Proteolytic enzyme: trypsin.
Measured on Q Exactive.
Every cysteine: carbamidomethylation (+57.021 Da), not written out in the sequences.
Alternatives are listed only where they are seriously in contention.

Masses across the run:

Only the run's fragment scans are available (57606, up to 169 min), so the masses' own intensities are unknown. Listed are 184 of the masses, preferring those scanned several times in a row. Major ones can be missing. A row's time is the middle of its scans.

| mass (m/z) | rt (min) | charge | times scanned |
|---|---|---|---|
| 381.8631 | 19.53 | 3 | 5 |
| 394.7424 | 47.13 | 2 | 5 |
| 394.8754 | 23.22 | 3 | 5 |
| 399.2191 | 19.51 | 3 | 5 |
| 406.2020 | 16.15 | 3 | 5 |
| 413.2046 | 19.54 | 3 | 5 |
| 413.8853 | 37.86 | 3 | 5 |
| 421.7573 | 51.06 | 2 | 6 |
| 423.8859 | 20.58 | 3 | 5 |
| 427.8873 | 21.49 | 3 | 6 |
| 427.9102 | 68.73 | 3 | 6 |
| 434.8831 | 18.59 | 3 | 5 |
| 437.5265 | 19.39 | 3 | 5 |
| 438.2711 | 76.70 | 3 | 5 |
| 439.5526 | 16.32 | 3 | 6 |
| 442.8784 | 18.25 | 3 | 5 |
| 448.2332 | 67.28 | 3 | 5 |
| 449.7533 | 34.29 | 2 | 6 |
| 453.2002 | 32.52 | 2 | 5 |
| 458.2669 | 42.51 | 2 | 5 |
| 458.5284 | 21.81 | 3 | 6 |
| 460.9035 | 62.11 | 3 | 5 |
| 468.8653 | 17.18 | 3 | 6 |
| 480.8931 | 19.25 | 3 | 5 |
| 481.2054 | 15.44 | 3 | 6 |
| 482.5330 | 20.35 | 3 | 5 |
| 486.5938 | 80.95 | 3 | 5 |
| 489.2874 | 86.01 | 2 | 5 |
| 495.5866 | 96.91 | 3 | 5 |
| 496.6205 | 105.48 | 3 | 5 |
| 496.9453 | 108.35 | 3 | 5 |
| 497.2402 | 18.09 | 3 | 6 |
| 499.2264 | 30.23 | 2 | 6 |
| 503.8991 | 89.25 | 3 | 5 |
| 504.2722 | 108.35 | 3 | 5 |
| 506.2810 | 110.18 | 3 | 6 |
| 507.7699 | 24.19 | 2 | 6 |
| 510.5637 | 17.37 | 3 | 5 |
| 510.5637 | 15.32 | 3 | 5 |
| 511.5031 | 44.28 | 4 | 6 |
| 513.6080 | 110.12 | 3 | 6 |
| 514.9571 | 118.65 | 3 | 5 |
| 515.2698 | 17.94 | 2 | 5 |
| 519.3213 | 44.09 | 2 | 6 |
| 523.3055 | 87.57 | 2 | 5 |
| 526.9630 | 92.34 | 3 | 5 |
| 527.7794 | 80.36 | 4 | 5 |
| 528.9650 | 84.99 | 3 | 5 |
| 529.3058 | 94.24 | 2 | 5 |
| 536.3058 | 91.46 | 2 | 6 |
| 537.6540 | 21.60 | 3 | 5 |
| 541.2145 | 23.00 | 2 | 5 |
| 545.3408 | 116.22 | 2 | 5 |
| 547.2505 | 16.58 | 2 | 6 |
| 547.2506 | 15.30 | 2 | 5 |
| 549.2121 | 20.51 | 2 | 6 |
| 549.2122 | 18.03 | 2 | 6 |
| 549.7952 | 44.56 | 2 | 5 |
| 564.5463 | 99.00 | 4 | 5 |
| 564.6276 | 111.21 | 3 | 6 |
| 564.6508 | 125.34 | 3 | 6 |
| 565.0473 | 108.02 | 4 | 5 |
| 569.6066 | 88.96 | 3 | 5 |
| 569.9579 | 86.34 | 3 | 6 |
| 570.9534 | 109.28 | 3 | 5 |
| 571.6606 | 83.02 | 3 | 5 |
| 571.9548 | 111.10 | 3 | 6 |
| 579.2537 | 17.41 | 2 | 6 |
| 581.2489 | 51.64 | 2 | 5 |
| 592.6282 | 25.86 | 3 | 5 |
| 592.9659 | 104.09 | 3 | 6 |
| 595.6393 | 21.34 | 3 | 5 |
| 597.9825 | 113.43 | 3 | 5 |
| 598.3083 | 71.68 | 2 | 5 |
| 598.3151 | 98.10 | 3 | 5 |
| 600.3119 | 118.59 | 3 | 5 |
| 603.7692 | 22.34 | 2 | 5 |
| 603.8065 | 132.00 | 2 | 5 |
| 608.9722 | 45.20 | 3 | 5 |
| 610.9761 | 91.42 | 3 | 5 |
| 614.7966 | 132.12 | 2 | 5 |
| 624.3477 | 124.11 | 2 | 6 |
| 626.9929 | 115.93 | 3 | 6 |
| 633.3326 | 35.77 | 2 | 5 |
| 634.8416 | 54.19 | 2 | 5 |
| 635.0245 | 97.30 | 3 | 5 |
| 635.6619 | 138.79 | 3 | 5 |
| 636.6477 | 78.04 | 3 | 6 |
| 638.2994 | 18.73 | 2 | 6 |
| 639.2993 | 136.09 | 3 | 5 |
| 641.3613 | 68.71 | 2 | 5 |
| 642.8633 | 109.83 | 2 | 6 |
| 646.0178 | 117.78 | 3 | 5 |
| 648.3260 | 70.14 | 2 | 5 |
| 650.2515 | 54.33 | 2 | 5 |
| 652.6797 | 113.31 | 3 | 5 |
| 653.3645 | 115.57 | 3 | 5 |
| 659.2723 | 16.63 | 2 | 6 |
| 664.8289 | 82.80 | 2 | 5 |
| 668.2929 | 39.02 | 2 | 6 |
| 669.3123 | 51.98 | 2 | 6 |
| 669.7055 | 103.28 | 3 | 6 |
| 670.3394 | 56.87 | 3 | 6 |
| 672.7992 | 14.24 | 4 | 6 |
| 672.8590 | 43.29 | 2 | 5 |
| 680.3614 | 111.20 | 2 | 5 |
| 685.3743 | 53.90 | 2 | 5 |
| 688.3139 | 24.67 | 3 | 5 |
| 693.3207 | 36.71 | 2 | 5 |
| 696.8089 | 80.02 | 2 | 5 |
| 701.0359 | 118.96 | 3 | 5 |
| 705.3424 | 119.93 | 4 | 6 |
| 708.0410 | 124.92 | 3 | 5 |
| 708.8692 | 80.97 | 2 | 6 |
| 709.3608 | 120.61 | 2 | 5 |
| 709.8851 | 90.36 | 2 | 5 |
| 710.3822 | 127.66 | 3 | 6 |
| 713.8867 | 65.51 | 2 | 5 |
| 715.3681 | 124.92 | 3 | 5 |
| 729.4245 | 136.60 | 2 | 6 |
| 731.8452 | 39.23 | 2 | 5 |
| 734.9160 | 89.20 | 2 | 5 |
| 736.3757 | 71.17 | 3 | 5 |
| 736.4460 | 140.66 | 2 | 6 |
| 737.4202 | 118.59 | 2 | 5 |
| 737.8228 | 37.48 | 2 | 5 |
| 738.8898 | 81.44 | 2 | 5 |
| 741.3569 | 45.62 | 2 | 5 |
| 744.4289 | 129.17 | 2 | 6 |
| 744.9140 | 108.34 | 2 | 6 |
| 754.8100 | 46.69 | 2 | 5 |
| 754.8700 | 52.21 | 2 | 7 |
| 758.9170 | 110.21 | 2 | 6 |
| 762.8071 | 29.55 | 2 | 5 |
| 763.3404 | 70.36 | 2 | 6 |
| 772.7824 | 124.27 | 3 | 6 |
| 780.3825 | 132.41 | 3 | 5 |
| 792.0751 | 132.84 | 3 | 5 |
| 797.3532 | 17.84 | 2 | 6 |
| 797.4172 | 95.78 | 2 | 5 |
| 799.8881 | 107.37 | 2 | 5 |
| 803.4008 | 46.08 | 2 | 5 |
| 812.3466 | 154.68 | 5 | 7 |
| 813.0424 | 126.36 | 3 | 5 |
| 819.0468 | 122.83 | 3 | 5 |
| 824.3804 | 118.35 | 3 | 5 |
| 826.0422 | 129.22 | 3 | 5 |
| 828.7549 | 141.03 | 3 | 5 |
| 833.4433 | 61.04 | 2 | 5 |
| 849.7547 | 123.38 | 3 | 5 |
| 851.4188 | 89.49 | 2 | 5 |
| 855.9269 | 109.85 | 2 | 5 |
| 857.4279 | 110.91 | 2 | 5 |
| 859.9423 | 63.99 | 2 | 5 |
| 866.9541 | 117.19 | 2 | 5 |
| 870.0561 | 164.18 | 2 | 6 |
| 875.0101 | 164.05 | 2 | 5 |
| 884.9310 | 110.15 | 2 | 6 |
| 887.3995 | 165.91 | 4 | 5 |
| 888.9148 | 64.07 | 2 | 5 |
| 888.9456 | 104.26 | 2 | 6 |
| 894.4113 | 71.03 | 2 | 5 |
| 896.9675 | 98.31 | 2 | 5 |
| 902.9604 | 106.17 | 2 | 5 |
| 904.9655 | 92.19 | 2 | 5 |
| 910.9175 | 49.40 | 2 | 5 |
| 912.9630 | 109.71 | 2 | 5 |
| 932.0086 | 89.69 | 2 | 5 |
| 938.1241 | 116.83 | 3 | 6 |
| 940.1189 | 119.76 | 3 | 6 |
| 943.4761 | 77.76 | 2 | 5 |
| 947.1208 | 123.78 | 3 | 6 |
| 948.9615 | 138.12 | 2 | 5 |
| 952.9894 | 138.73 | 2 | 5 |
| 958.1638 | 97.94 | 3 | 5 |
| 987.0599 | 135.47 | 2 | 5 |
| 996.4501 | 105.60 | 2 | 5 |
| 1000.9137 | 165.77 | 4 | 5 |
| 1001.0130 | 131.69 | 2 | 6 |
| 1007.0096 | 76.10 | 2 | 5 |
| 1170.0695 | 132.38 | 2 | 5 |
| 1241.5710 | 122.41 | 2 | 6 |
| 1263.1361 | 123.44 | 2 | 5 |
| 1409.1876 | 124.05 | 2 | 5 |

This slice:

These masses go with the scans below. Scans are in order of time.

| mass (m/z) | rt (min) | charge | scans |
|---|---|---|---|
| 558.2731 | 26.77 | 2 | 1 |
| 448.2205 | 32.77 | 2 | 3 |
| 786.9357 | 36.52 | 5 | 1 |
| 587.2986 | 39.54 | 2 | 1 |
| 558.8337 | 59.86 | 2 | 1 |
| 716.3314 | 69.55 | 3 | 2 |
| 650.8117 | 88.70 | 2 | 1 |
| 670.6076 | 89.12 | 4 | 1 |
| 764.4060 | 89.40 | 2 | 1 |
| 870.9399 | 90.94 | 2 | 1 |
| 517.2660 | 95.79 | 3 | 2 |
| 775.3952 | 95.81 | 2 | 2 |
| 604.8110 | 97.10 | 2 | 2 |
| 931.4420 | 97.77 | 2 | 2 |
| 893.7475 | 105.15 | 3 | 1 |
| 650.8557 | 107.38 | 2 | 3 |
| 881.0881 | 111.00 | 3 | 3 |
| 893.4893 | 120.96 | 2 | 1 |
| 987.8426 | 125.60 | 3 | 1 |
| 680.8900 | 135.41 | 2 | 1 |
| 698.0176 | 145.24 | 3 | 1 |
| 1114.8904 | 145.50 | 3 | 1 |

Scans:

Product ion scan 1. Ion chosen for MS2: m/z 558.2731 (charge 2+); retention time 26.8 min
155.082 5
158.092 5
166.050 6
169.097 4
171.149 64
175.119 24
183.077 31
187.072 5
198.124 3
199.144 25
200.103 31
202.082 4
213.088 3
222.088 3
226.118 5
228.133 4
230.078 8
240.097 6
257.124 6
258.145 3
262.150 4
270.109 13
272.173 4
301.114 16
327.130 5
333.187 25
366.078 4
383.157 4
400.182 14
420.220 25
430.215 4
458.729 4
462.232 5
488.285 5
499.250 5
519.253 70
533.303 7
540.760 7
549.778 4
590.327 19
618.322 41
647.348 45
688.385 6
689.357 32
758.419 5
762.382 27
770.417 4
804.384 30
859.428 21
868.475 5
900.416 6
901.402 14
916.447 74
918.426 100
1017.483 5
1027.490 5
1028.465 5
Top hit: AQGPDGGLSASR - 99%
Matched peaks:
175.119 → y1 +R
262.150 → y2 +S
333.187 → y3 +A
420.220 → y4 +S
533.303 → y5 +L
590.327 → y6 +G
647.348 → y7 +G
762.382 → y8 +D
859.428 → y9 +P
430.215 → y9²⁺
916.447 → y10 +G
458.729 → y10²⁺
200.103 → b2 +AQ
257.124 → b3 +G
158.092 → y1-NH3
1027.490 → y11-NH3
183.077 → b2-NH3
240.097 → b3-NH3
228.133 → internal GGL
230.078 → internal DGG
258.145 → internal GLS
270.109 → internal GPD
327.130 → internal GPDG

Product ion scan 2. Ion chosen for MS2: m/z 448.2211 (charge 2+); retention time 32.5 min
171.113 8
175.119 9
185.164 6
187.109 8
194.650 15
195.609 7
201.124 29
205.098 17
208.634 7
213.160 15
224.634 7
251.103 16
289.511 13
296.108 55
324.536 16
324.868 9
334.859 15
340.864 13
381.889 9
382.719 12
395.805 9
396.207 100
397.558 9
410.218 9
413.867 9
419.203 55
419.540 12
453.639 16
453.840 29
Top hit: no peptide assigned

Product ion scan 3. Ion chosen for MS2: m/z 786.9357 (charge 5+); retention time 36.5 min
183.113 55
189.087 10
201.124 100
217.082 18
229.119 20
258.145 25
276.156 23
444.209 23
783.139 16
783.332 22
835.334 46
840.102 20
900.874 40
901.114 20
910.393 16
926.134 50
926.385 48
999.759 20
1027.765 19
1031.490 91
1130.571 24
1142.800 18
Top hit: unassigned

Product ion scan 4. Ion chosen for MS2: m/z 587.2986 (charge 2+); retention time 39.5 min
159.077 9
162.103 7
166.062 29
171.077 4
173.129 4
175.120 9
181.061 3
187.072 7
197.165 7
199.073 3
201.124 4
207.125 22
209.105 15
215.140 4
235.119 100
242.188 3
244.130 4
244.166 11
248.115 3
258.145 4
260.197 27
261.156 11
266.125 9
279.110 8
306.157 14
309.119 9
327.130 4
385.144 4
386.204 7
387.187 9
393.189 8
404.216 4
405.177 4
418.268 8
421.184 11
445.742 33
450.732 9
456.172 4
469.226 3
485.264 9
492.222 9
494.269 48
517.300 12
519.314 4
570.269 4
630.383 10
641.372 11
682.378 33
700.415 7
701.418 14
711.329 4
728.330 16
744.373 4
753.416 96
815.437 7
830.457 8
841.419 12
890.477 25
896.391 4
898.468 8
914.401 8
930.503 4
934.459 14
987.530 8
Top hit: ADPHAYTSALK - 99%
Matched peaks:
260.197 → y2 +LK
418.268 → y4 +SA
519.314 → y5 +T
682.378 → y6 +Y
753.416 → y7 +A
890.477 → y8 +H
445.742 → y8²⁺
987.530 → y9 +P
494.269 → y9²⁺
187.072 → b2 +AD
421.184 → b4 +PH
492.222 → b5 +A
914.401 → b9
242.188 → y2-H2O
485.264 → y9-H2O²⁺
896.391 → b9-H2O
159.077 → a2
393.189 → a4
207.125 → internal PH-CO
209.105 → internal HA
235.119 → internal PH
306.157 → internal PHA
570.269 → internal PHAYT

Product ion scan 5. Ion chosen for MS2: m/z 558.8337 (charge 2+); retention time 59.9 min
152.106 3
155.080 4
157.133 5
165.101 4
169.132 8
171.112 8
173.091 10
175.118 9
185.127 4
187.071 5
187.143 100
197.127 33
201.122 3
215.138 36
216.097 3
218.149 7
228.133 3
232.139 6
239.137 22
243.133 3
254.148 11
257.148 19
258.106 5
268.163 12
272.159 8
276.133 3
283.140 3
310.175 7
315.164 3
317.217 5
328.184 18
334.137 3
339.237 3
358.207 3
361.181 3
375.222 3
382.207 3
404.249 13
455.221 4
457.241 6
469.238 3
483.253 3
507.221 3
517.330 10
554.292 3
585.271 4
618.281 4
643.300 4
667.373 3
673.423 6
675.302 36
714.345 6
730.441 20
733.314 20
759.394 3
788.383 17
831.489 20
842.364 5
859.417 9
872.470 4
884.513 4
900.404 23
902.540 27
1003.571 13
Top hit: ITATGGVLSVAK - 99%
Matched peaks:
218.149 → y2 +AK
317.217 → y3 +V
404.249 → y4 +S
517.330 → y5 +L
673.423 → y7 +GV
730.441 → y8 +G
831.489 → y9 +T
1003.571 → y11 +TA
215.138 → b2 +IT
201.122 → y2-NH3
884.513 → y10-H2O
197.127 → b2-H2O
268.163 → b3-H2O
483.253 → b6-H2O
187.143 → a2
155.080 → internal TA-H2O
171.112 → internal VA
173.091 → internal TA
216.097 → internal TGG
315.164 → internal TGGV

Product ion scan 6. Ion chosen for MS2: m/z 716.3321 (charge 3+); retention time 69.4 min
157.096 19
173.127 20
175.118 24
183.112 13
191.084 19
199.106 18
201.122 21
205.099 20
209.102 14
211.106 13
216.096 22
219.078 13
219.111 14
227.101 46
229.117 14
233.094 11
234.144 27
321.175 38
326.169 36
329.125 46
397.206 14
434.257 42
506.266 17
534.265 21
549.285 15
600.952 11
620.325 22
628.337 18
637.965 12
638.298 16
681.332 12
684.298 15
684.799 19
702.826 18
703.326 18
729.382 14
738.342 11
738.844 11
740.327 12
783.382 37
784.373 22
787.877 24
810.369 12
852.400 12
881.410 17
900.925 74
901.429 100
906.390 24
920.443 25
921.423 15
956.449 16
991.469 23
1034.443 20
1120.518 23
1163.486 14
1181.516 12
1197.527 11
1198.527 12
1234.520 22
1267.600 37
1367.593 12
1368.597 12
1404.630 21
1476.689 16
Top hit: GVAMN(deam)PVDHPHGGGEGRTSGGR isolated at M+1 - 40%; GVAMNPVDHPHGGGEGRTSGGR isolated at M+2 - 10%
A deamidated peptide is hard to tell from a heavier isotope of the unmodified one.
Matched peaks (first sequence):
175.118 → y1 +R
681.332 → y14²⁺
1476.689 → y15 +D
738.844 → y15²⁺
157.096 → b2 +GV

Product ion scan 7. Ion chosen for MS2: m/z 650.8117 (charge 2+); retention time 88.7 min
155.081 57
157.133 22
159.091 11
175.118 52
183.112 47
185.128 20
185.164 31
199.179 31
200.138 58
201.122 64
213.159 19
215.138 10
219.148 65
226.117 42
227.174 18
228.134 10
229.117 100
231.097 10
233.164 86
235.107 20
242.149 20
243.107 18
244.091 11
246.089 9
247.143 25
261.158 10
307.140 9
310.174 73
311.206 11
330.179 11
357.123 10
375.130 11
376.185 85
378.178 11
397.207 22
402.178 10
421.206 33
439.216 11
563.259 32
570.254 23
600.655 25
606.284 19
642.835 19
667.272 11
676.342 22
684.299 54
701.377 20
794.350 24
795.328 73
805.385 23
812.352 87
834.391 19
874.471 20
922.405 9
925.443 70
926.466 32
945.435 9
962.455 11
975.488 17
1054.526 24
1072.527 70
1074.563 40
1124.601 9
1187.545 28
Top hit: LDFIQNMEYK - 90%
Matched peaks:
310.174 → y2 +YK
439.216 → y3 +E
570.254 → y4 +M
684.299 → y5 +N
812.352 → y6 +Q
925.443 → y7 +I
1187.545 → y9 +DF
229.117 → b2 +LD
376.185 → b3 +F
421.206 → y3-H2O
667.272 → y5-NH3
794.350 → y6-H2O
795.328 → y6-NH3
201.122 → a2
233.164 → internal FI-CO
242.149 → internal IQ
243.107 → internal QN
246.089 → internal NM
261.158 → internal FI
357.123 → internal NME-H2O
375.130 → internal NME

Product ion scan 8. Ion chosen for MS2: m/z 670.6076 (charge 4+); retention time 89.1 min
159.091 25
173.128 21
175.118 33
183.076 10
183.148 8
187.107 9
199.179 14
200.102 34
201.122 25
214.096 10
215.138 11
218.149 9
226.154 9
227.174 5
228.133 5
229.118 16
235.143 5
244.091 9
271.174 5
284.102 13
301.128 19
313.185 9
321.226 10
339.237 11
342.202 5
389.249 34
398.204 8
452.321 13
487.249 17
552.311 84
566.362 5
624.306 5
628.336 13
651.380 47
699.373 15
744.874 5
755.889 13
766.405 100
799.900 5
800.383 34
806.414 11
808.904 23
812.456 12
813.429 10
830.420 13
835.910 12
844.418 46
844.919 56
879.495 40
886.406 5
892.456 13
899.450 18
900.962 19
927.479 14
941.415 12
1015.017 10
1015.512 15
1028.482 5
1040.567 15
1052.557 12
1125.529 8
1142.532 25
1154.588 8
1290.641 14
Top hit: KPIINAGDGTGEHPTQALLDIFTIR isolated at M+2 - 90%
Matched peaks:
175.118 → y1 +R
389.249 → y3 +TI
226.154 → b2 +KP
339.237 → b3 +I
452.321 → b4 +I
566.362 → b5 +N
1290.641 → b13
744.874 → b15²⁺ +PT
808.904 → b16²⁺ +Q
844.418 → b17²⁺ +A
900.962 → b18²⁺ +L
1015.017 → b20²⁺ +LD
271.174 → y2-NH3
321.226 → b3-H2O
218.149 → b4-NH3²⁺
799.900 → b16-H2O²⁺
800.383 → b16-NH3²⁺
835.910 → b17-NH3²⁺
892.456 → b18-NH3²⁺
244.091 → internal AGD
313.185 → internal QAL
342.202 → internal LLD
398.204 → internal PTQA
844.919 → b17²⁺+i
1015.512 → b20²⁺+i

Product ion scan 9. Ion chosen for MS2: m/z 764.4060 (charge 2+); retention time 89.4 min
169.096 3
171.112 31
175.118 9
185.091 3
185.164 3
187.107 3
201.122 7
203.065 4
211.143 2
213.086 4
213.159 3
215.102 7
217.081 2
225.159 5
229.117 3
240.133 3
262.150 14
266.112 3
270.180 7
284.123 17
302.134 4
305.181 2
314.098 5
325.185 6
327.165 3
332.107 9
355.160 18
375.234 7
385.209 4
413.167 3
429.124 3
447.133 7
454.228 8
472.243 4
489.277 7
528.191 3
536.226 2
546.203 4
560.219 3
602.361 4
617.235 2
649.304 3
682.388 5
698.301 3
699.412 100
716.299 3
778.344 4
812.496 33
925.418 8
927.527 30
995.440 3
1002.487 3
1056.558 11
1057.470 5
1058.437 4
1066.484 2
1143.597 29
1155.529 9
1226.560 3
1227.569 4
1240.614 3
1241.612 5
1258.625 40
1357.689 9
Top hit: GIVDSEDLPLNISR - 99%
Matched peaks:
175.118 → y1 +R
262.150 → y2 +S
375.234 → y3 +I
489.277 → y4 +N
602.361 → y5 +L
699.412 → y6 +P
812.496 → y7 +L
927.527 → y8 +D
1056.558 → y9 +E
1143.597 → y10 +S
1258.625 → y11 +D
1357.689 → y12 +V
171.112 → b2 +GI
270.180 → b3 +V
385.209 → b4 +D
472.243 → b5 +S
682.388 → y6-NH3
1240.614 → y11-H2O
454.228 → b5-H2O
698.301 → b7-H2O
185.164 → internal IV-CO
187.107 → internal VD-CO
201.122 → internal IS
203.065 → internal DS
211.143 → internal LP
213.159 → internal IV
215.102 → internal VD
217.081 → internal SE
229.117 → internal DL
284.123 → internal VDS-H2O
302.134 → internal VDS
314.098 → internal DSE-H2O
325.185 → internal PLN
332.107 → internal DSE
447.133 → internal DSED
1241.612 → y11-H2O+i

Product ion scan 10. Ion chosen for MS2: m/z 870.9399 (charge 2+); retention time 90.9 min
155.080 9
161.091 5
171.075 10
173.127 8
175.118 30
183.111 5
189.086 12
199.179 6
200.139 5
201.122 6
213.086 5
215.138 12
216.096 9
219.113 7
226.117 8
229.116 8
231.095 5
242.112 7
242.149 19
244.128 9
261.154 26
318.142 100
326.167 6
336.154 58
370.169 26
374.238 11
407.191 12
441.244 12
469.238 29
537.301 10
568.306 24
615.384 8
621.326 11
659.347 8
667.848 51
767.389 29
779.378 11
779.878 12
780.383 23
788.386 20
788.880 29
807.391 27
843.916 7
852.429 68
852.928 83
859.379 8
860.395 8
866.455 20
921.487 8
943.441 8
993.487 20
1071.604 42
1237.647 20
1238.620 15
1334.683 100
Top hit: TSFAPGSQVVTEYLNK - 99%
Matched peaks:
261.154 → y2 +NK
374.238 → y3 +L
537.301 → y4 +Y
767.389 → y6 +TE
866.455 → y7 +V
1237.647 → y11
1334.683 → y12 +P
667.848 → y12²⁺
189.086 → b2 +TS
336.154 → b3 +F
407.191 → b4 +A
244.128 → y2-NH3
171.075 → b2-H2O
318.142 → b3-H2O
161.091 → a2
155.080 → internal PG
173.127 → internal VT-CO
183.111 → internal VT-H2O
201.122 → internal VT
213.086 → internal TE-H2O
216.096 → internal SQ
219.113 → internal FA
226.117 → internal APG
231.095 → internal TE
242.112 → internal PGS
370.169 → internal PGSQ
469.238 → internal PGSQV
568.306 → internal PGSQVV

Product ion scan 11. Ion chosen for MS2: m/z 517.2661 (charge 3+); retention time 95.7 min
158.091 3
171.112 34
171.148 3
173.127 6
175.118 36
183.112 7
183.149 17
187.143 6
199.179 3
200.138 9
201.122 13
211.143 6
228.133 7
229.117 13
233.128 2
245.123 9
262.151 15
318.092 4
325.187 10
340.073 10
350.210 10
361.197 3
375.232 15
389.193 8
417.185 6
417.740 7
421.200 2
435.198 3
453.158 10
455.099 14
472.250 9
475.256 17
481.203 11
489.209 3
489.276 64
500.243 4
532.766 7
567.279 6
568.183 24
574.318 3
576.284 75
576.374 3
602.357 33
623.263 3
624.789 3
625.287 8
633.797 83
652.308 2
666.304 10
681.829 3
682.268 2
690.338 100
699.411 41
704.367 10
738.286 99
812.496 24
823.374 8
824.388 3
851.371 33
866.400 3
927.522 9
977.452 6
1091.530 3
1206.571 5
Compared with scan 9, this peptide measures about 21.98 Da heavier. The peaks in common include that scan's y1, y2, y3, y4, y5, y6, y7 and y8.
Top hit: GIVDSEDLPLNISR with a sodium ion in place of a proton (+21.982 Da) (unlocalised) - 90%
Matched peaks:
175.118 → y1 +R
262.151 → y2 +S
375.232 → y3 +I
489.276 → y4 +N
602.357 → y5 +L
699.411 → y6 +P
350.210 → y6²⁺
812.496 → y7 +L
927.522 → y8 +D
690.338 → y12²⁺
171.112 → b2 +GI
623.263 → b6
738.286 → b7 +D
851.371 → b8 +L
158.091 → y1-NH3
245.123 → y2-NH3
472.250 → y4-NH3
681.829 → y12-NH3²⁺
823.374 → a8
173.127 → internal IS-CO
183.112 → internal IS-H2O
183.149 → internal LP-CO
200.138 → internal LN-CO
201.122 → internal IS
211.143 → internal LP
228.133 → internal LN
229.117 → internal DL
325.187 → internal PLN
453.158 → internal VD(na)SE

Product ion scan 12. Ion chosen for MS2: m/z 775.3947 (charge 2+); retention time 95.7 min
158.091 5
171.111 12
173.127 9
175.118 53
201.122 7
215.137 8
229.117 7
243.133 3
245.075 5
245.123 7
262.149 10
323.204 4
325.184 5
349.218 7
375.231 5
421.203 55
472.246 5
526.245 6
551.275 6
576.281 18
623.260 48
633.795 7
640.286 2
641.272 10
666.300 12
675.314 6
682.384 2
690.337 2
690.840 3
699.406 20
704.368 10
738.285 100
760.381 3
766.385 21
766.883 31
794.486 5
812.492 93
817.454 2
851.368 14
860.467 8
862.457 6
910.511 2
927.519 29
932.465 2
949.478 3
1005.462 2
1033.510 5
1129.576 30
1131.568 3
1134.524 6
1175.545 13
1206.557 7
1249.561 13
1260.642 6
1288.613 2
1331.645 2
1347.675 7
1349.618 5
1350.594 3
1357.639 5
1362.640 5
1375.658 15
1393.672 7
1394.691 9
Same neutral mass as scan 11, in a different charge state and at about the same time. A modification may sit on another residue here, which would move the fragments between the two sites. Recurring here: scan 11's b8, y1, y2, y3, y6, y7, y8 and y12²⁺.
Top hit: GIVDSEDLPLNISR + a sodium ion in place of a proton (+21.982 Da) (site open) - 90%
Matched peaks:
175.118 → y1 +R
262.149 → y2 +S
375.231 → y3 +I
699.406 → y6 +PLN
812.492 → y7 +L
927.519 → y8 +D
690.337 → y12²⁺
171.111 → b2 +GI
623.260 → b6
738.285 → b7 +D
851.368 → b8 +L
1175.545 → b11 +PLN
1375.658 → b13 +IS
158.091 → y1-NH3
245.123 → y2-NH3
472.246 → y4-NH3
682.384 → y6-NH3
794.486 → y7-H2O
1362.640 → y12-NH3
1357.639 → b13-H2O
766.385 → prec-H2O²⁺
766.883 → prec-NH3²⁺
173.127 → internal IS-CO
201.122 → internal IS
229.117 → internal DL
325.184 → internal PLN
690.840 → y12²⁺+i

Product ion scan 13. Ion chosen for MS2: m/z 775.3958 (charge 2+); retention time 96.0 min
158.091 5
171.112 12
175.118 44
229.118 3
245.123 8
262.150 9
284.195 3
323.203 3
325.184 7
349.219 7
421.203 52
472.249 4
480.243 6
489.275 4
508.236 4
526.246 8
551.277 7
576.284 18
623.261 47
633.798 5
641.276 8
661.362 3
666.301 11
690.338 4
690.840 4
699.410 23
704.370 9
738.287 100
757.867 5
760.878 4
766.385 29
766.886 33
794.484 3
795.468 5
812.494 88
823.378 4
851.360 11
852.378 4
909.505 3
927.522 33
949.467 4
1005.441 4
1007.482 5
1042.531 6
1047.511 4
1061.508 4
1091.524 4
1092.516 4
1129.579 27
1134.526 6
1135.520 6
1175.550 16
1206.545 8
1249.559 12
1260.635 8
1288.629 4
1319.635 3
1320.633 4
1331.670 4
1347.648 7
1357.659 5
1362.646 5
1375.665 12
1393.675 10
Same neutral mass as scan 11, in a different charge state and at about the same time. A modification may sit on another residue here, which would move the fragments between the two sites. Shared peaks include that scan's b7, y1, y2, y4, y6, y7, y8 and y12²⁺.
Top hit: GIVDSEDLPLNISR, carrying a sodium ion in place of a proton (+21.982 Da) at an undetermined site - 90%
Matched peaks:
175.118 → y1 +R
262.150 → y2 +S
489.275 → y4 +NI
699.410 → y6 +PL
812.494 → y7 +L
927.522 → y8 +D
690.338 → y12²⁺
171.112 → b2 +GI
623.261 → b6
738.287 → b7 +D
1061.508 → b10 +LPL
1175.550 → b11 +N
1288.629 → b12 +I
1375.665 → b13 +S
158.091 → y1-NH3
245.123 → y2-NH3
472.249 → y4-NH3
794.484 → y7-H2O
795.468 → y7-NH3
909.505 → y8-H2O
1362.646 → y12-NH3
1357.659 → b13-H2O
1260.635 → a12
766.385 → prec-H2O²⁺
229.118 → internal DL
325.184 → internal PLN
690.840 → y12²⁺+i
766.886 → prec-H2O²⁺+i

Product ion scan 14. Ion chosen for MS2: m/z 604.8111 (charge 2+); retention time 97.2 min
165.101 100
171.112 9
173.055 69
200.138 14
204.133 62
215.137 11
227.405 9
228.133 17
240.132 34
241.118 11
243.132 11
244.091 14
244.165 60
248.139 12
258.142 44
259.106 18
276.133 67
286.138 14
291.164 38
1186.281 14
Top hit: unknown

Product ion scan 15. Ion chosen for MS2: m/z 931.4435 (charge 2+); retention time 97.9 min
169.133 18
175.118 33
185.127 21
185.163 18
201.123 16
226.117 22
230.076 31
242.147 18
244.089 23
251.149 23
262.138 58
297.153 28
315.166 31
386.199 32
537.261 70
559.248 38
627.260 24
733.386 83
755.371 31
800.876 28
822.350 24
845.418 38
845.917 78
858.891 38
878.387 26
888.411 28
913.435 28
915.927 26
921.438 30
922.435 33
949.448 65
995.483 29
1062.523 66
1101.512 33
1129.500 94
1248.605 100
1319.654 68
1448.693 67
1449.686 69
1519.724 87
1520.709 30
Top hit: no peptide assigned

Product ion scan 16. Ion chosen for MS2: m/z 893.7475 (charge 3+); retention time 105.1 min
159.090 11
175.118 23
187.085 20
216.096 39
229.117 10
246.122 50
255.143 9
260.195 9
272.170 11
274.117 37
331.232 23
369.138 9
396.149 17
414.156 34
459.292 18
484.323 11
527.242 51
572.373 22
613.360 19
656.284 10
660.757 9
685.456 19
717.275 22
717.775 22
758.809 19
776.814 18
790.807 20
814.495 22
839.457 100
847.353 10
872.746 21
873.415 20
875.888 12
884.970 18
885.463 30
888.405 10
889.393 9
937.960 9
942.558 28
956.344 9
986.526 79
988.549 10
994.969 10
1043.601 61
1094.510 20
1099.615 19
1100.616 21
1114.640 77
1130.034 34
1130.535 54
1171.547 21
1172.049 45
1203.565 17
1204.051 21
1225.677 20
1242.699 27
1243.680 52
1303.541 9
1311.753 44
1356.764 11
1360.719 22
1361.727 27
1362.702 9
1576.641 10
Top hit: SWM(ox)AAQDQPHENFIFPEEVLPR + a sodium ion in place of a proton (+21.982 Da) (site open) - 90%
Matched peaks:
175.118 → y1 +R
272.170 → y2 +P
484.323 → y4 +VL
613.360 → y5 +E
839.457 → y7 +PE
986.526 → y8 +F
1099.615 → y9 +I
1360.719 → y11 +NF
994.969 → y16²⁺
1094.510 → y18²⁺ +AQ
1130.034 → y19²⁺ +A
1203.565 → y20²⁺ +M(ox)
274.117 → b2 +SW
956.344 → b8
717.275 → b12²⁺
790.807 → b13²⁺ +F
847.353 → b14²⁺ +I
255.143 → y2-NH3
246.122 → a2
159.090 → immonium W
717.775 → b12²⁺+i
1100.616 → y9+i
1130.535 → y19²⁺+i
1361.727 → y11+i

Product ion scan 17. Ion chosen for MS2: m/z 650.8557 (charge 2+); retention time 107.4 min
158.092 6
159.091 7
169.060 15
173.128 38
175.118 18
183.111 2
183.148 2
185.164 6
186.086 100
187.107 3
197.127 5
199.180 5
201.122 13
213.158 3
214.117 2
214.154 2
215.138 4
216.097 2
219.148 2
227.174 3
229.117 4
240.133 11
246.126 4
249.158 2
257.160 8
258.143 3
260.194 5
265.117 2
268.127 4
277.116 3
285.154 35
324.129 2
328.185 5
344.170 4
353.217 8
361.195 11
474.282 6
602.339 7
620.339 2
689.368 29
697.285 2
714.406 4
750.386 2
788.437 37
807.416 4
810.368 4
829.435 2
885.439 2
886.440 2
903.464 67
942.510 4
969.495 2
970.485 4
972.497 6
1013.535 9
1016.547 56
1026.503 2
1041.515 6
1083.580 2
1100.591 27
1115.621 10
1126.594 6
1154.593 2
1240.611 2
Top hit: ANVLDVSQLWR - 99%
Matched peaks:
175.118 → y1 +R
361.195 → y2 +W
474.282 → y3 +L
602.339 → y4 +Q
689.368 → y5 +S
788.437 → y6 +V
903.464 → y7 +D
1016.547 → y8 +L
1115.621 → y9 +V
186.086 → b2 +AN
285.154 → b3 +V
344.170 → y2-NH3
886.440 → y7-NH3
169.060 → b2-NH3
268.127 → b3-NH3
158.092 → a2
257.160 → a3
185.164 → internal VL-CO
187.107 → internal VS
201.122 → internal LD-CO
213.158 → internal VL
214.117 → internal NV
216.097 → internal SQ
229.117 → internal LD
328.185 → internal VLD
159.091 → immonium W

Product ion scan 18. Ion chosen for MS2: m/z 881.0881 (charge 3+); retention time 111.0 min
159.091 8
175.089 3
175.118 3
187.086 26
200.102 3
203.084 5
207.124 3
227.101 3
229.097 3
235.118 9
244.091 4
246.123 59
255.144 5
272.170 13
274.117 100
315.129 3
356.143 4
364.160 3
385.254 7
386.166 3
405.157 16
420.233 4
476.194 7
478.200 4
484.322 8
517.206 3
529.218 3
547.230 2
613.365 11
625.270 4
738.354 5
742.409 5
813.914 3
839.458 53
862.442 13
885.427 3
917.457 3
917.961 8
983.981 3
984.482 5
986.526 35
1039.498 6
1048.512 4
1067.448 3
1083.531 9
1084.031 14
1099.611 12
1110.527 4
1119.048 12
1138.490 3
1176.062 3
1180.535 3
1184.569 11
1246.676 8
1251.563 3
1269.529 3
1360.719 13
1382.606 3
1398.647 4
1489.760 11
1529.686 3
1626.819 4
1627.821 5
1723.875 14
Relative to scan 16, the neutral mass is about 37.98 Da lighter. Recurring here: that scan's y1, y2, y4, y5, y7, y8, y9 and y11. Shifted by that mass, divided by the ion's charge: that scan's y20²⁺ to 1184.569.
Top hit: SWMAAQDQPHENFIFPEEVLPR - 99%
Matched peaks:
175.118 → y1 +R
272.170 → y2 +P
385.254 → y3 +L
484.322 → y4 +V
613.365 → y5 +E
742.409 → y6 +E
839.458 → y7 +P
420.233 → y7²⁺
986.526 → y8 +F
1099.611 → y9 +I
1246.676 → y10 +F
1360.719 → y11 +N
1489.760 → y12 +E
1626.819 → y13 +H
813.914 → y13²⁺
1723.875 → y14 +P
862.442 → y14²⁺
983.981 → y16²⁺ +DQ
1083.531 → y18²⁺ +AQ
1119.048 → y19²⁺ +A
1184.569 → y20²⁺ +M
274.117 → b2 +SW
405.157 → b3 +M
476.194 → b4 +A
547.230 → b5 +A
255.144 → y2-NH3
917.457 → y15-H2O²⁺
917.961 → y15-NH3²⁺
1039.498 → y17-NH3²⁺
1110.527 → y19-NH3²⁺
1176.062 → y20-NH3²⁺
529.218 → b5-H2O
246.123 → a2
175.089 → internal MA-CO
200.102 → internal AQ
203.084 → internal MA
207.124 → internal PH-CO
227.101 → internal PE
235.118 → internal PH
244.091 → internal QD
315.129 → internal AQD
356.143 → internal PEE
364.160 → internal PHE
386.166 → internal AAQD
478.200 → internal DQPH
625.270 → internal PHENF
738.354 → internal PHENFI
159.091 → immonium W
984.482 → y16²⁺+i
1084.031 → y18²⁺+i
1627.821 → y13+i

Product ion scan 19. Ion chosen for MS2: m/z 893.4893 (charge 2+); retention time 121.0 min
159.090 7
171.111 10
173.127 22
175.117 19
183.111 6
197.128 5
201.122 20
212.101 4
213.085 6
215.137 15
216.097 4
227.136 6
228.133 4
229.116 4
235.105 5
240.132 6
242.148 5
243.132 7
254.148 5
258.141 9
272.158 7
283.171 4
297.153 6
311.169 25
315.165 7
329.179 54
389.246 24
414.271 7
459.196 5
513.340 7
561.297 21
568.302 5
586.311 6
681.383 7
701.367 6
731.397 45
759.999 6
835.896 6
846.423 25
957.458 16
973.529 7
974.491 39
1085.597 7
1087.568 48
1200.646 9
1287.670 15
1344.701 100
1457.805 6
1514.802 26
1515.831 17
Top hit: SAIGIGSLLQDGLGDTIR - 95%
Matched peaks:
175.117 → y1 +R
389.246 → y3 +TI
561.297 → y5 +GD
731.397 → y7 +GL
846.423 → y8 +D
974.491 → y9 +Q
1087.568 → y10 +L
1200.646 → y11 +L
1287.670 → y12 +S
1344.701 → y13 +G
1514.802 → y15 +GI
272.158 → b3 +SAI
329.179 → b4 +G
586.311 → b7 +IGS
957.458 → y9-NH3
254.148 → b3-H2O
311.169 → b4-H2O
568.302 → b7-H2O
681.383 → b8-H2O
171.111 → internal IG
173.127 → internal SL-CO
183.111 → internal SL-H2O
197.128 → internal TI-H2O
201.122 → internal SL
215.137 → internal TI
228.133 → internal GIG
240.132 → internal IGS-H2O
242.148 → internal LQ
258.141 → internal IGS
315.165 → internal GIGS

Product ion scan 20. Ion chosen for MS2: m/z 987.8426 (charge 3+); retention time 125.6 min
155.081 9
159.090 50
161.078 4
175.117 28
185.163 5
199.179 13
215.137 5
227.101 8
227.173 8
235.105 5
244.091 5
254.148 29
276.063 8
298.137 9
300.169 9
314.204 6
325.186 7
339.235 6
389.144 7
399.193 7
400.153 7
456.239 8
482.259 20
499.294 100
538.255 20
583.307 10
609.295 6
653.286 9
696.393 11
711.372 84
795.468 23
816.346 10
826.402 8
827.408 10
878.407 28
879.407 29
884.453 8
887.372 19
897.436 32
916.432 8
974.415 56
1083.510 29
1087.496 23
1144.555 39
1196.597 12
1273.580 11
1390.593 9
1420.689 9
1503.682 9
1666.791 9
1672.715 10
Top hit: ILRPTDVPDTGLLCDVLWADPDPNIR - 90%
Matched peaks:
175.117 → y1 +R
499.294 → y4 +PNI
711.372 → y6 +PD
826.402 → y7 +D
897.436 → y8 +A
1083.510 → y9 +W
1196.597 → y10 +L
227.173 → b2 +IL
696.393 → b6
795.468 → b7 +V
583.307 → b11²⁺
199.179 → a2
276.063 → internal CD
300.169 → internal LW
325.186 → internal PNI
389.144 → internal LCD
159.090 → immonium W

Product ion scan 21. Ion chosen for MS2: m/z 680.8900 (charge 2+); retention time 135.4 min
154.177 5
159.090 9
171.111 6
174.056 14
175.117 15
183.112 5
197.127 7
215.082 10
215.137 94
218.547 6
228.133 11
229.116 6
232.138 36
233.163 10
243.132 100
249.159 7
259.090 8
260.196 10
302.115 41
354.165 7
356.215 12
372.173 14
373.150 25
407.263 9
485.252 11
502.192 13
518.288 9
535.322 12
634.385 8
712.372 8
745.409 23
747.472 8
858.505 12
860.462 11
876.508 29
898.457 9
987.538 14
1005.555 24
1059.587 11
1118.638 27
Top hit: IELEE(me)VVQFLK - 60%
Matched peaks:
260.196 → y2 +LK
407.263 → y3 +F
535.322 → y4 +Q
634.385 → y5 +V
876.508 → y7 +E(me)V
1005.555 → y8 +E
1118.638 → y9 +L
243.132 → b2 +IE
356.215 → b3 +L
485.252 → b4 +E
518.288 → y4-NH3
858.505 → y7-H2O
987.538 → y8-H2O
215.137 → a2
228.133 → internal VQ
354.165 → internal ELE-H2O
372.173 → internal ELE

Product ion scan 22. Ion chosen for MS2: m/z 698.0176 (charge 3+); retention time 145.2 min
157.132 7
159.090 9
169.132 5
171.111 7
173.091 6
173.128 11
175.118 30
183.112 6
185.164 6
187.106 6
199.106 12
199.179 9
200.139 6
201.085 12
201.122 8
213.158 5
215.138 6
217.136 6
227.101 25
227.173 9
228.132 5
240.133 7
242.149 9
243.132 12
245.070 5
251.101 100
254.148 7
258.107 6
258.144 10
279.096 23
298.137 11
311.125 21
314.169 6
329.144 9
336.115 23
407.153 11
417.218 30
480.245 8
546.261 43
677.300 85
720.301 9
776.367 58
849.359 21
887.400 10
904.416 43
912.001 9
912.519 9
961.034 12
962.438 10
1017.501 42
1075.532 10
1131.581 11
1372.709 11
Top hit: DYGAEAIEILLQVMENQR - 99%
Matched peaks:
175.118 → y1 +R
417.218 → y3 +NQ
546.261 → y4 +E
677.300 → y5 +M
776.367 → y6 +V
904.416 → y7 +Q
1017.501 → y8 +L
1372.709 → y11 +EIL
279.096 → b2 +DY
336.115 → b3 +G
407.153 → b4 +A
849.359 → b8
962.438 → b9 +I
1075.532 → b10 +L
887.400 → y7-NH3
251.101 → a2
173.091 → internal AE-CO
199.179 → internal IL-CO
200.139 → internal QV-CO
201.085 → internal AE
215.138 → internal IE-CO
227.173 → internal IL
228.132 → internal QV
242.149 → internal LQ
243.132 → internal IE
258.107 → internal GAE
314.169 → internal EAI
329.144 → internal GAEA

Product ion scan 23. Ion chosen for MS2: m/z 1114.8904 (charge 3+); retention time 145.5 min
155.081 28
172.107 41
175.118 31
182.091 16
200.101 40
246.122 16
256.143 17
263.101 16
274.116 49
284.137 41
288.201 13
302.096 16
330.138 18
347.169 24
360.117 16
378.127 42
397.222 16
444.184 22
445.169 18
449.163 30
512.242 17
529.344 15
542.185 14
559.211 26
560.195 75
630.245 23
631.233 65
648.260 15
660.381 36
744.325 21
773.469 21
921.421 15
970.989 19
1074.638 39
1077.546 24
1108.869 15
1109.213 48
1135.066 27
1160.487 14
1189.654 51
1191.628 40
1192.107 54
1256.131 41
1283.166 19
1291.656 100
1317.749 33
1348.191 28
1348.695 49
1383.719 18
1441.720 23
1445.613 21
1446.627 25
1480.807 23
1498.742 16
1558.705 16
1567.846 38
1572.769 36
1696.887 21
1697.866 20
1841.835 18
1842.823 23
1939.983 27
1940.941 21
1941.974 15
Top hit: QAFDDAIAELDTLNEESYKDSTLIMQLLR - 99%
Matched peaks:
175.118 → y1 +R
288.201 → y2 +L
529.344 → y4 +QL
660.381 → y5 +M
773.469 → y6 +I
1074.638 → y9 +STL
1189.654 → y10 +D
1317.749 → y11 +K
1480.807 → y12 +Y
1567.846 → y13 +S
1696.887 → y14 +E
1939.983 → y16 +NE
1077.546 → y18²⁺ +TL
1135.066 → y19²⁺ +D
1191.628 → y20²⁺ +L
1256.131 → y21²⁺ +E
1291.656 → y22²⁺ +A
1348.191 → y23²⁺ +I
1383.719 → y24²⁺ +A
1498.742 → y26²⁺ +DD
200.101 → b2 +QA
347.169 → b3 +F
648.260 → b6 +DDA
182.091 → b2-H2O
444.184 → b4-H2O
445.169 → b4-NH3
559.211 → b5-H2O
560.195 → b5-NH3
630.245 → b6-H2O
631.233 → b6-NH3
744.325 → b7-NH3
172.107 → a2
1108.869 → prec-H2O³⁺
1109.213 → prec-NH3³⁺
263.101 → internal FD
302.096 → internal DDA
378.127 → internal FDD
449.163 → internal AFDD
1348.695 → y23²⁺+i

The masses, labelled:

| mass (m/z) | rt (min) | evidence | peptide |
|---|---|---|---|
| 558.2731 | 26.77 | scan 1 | AQGPDGGLSASR |
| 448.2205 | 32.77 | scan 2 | not assigned |
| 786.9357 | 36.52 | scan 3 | not assigned |
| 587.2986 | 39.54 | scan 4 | ADPHAYTSALK |
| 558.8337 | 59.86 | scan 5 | ITATGGVLSVAK |
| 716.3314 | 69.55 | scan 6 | GVAMN(deam)PVDHPHGGGEGRTSGGR isolated at M+1 (only a guess) |
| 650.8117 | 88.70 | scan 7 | LDFIQNMEYK |
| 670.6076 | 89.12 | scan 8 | KPIINAGDGTGEHPTQALLDIFTIR isolated at M+2 |
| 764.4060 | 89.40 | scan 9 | GIVDSEDLPLNISR |
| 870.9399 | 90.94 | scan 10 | TSFAPGSQVVTEYLNK |
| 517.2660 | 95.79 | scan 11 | GIVDSEDLPLNISR, carrying a sodium ion in place of a proton (+21.982 Da) at an undetermined site |
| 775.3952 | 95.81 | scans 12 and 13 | GIVDSEDLPLNISR + a sodium ion in place of a proton (+21.982 Da) (site open) |
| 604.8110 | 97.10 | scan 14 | not assigned |
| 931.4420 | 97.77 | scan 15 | not assigned |
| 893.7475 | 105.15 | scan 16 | SWM(ox)AAQDQPHENFIFPEEVLPR, carrying a sodium ion in place of a proton (+21.982 Da) at an undetermined site |
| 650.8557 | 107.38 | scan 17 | ANVLDVSQLWR |
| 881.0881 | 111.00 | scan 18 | SWMAAQDQPHENFIFPEEVLPR |
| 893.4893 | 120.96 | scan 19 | SAIGIGSLLQDGLGDTIR |
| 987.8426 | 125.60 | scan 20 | ILRPTDVPDTGLLCDVLWADPDPNIR |
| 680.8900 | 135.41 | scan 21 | IELEE(me)VVQFLK (uncertain) |
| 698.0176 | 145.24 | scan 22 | DYGAEAIEILLQVMENQR |
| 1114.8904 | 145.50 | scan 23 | QAFDDAIAELDTLNEESYKDSTLIMQLLR |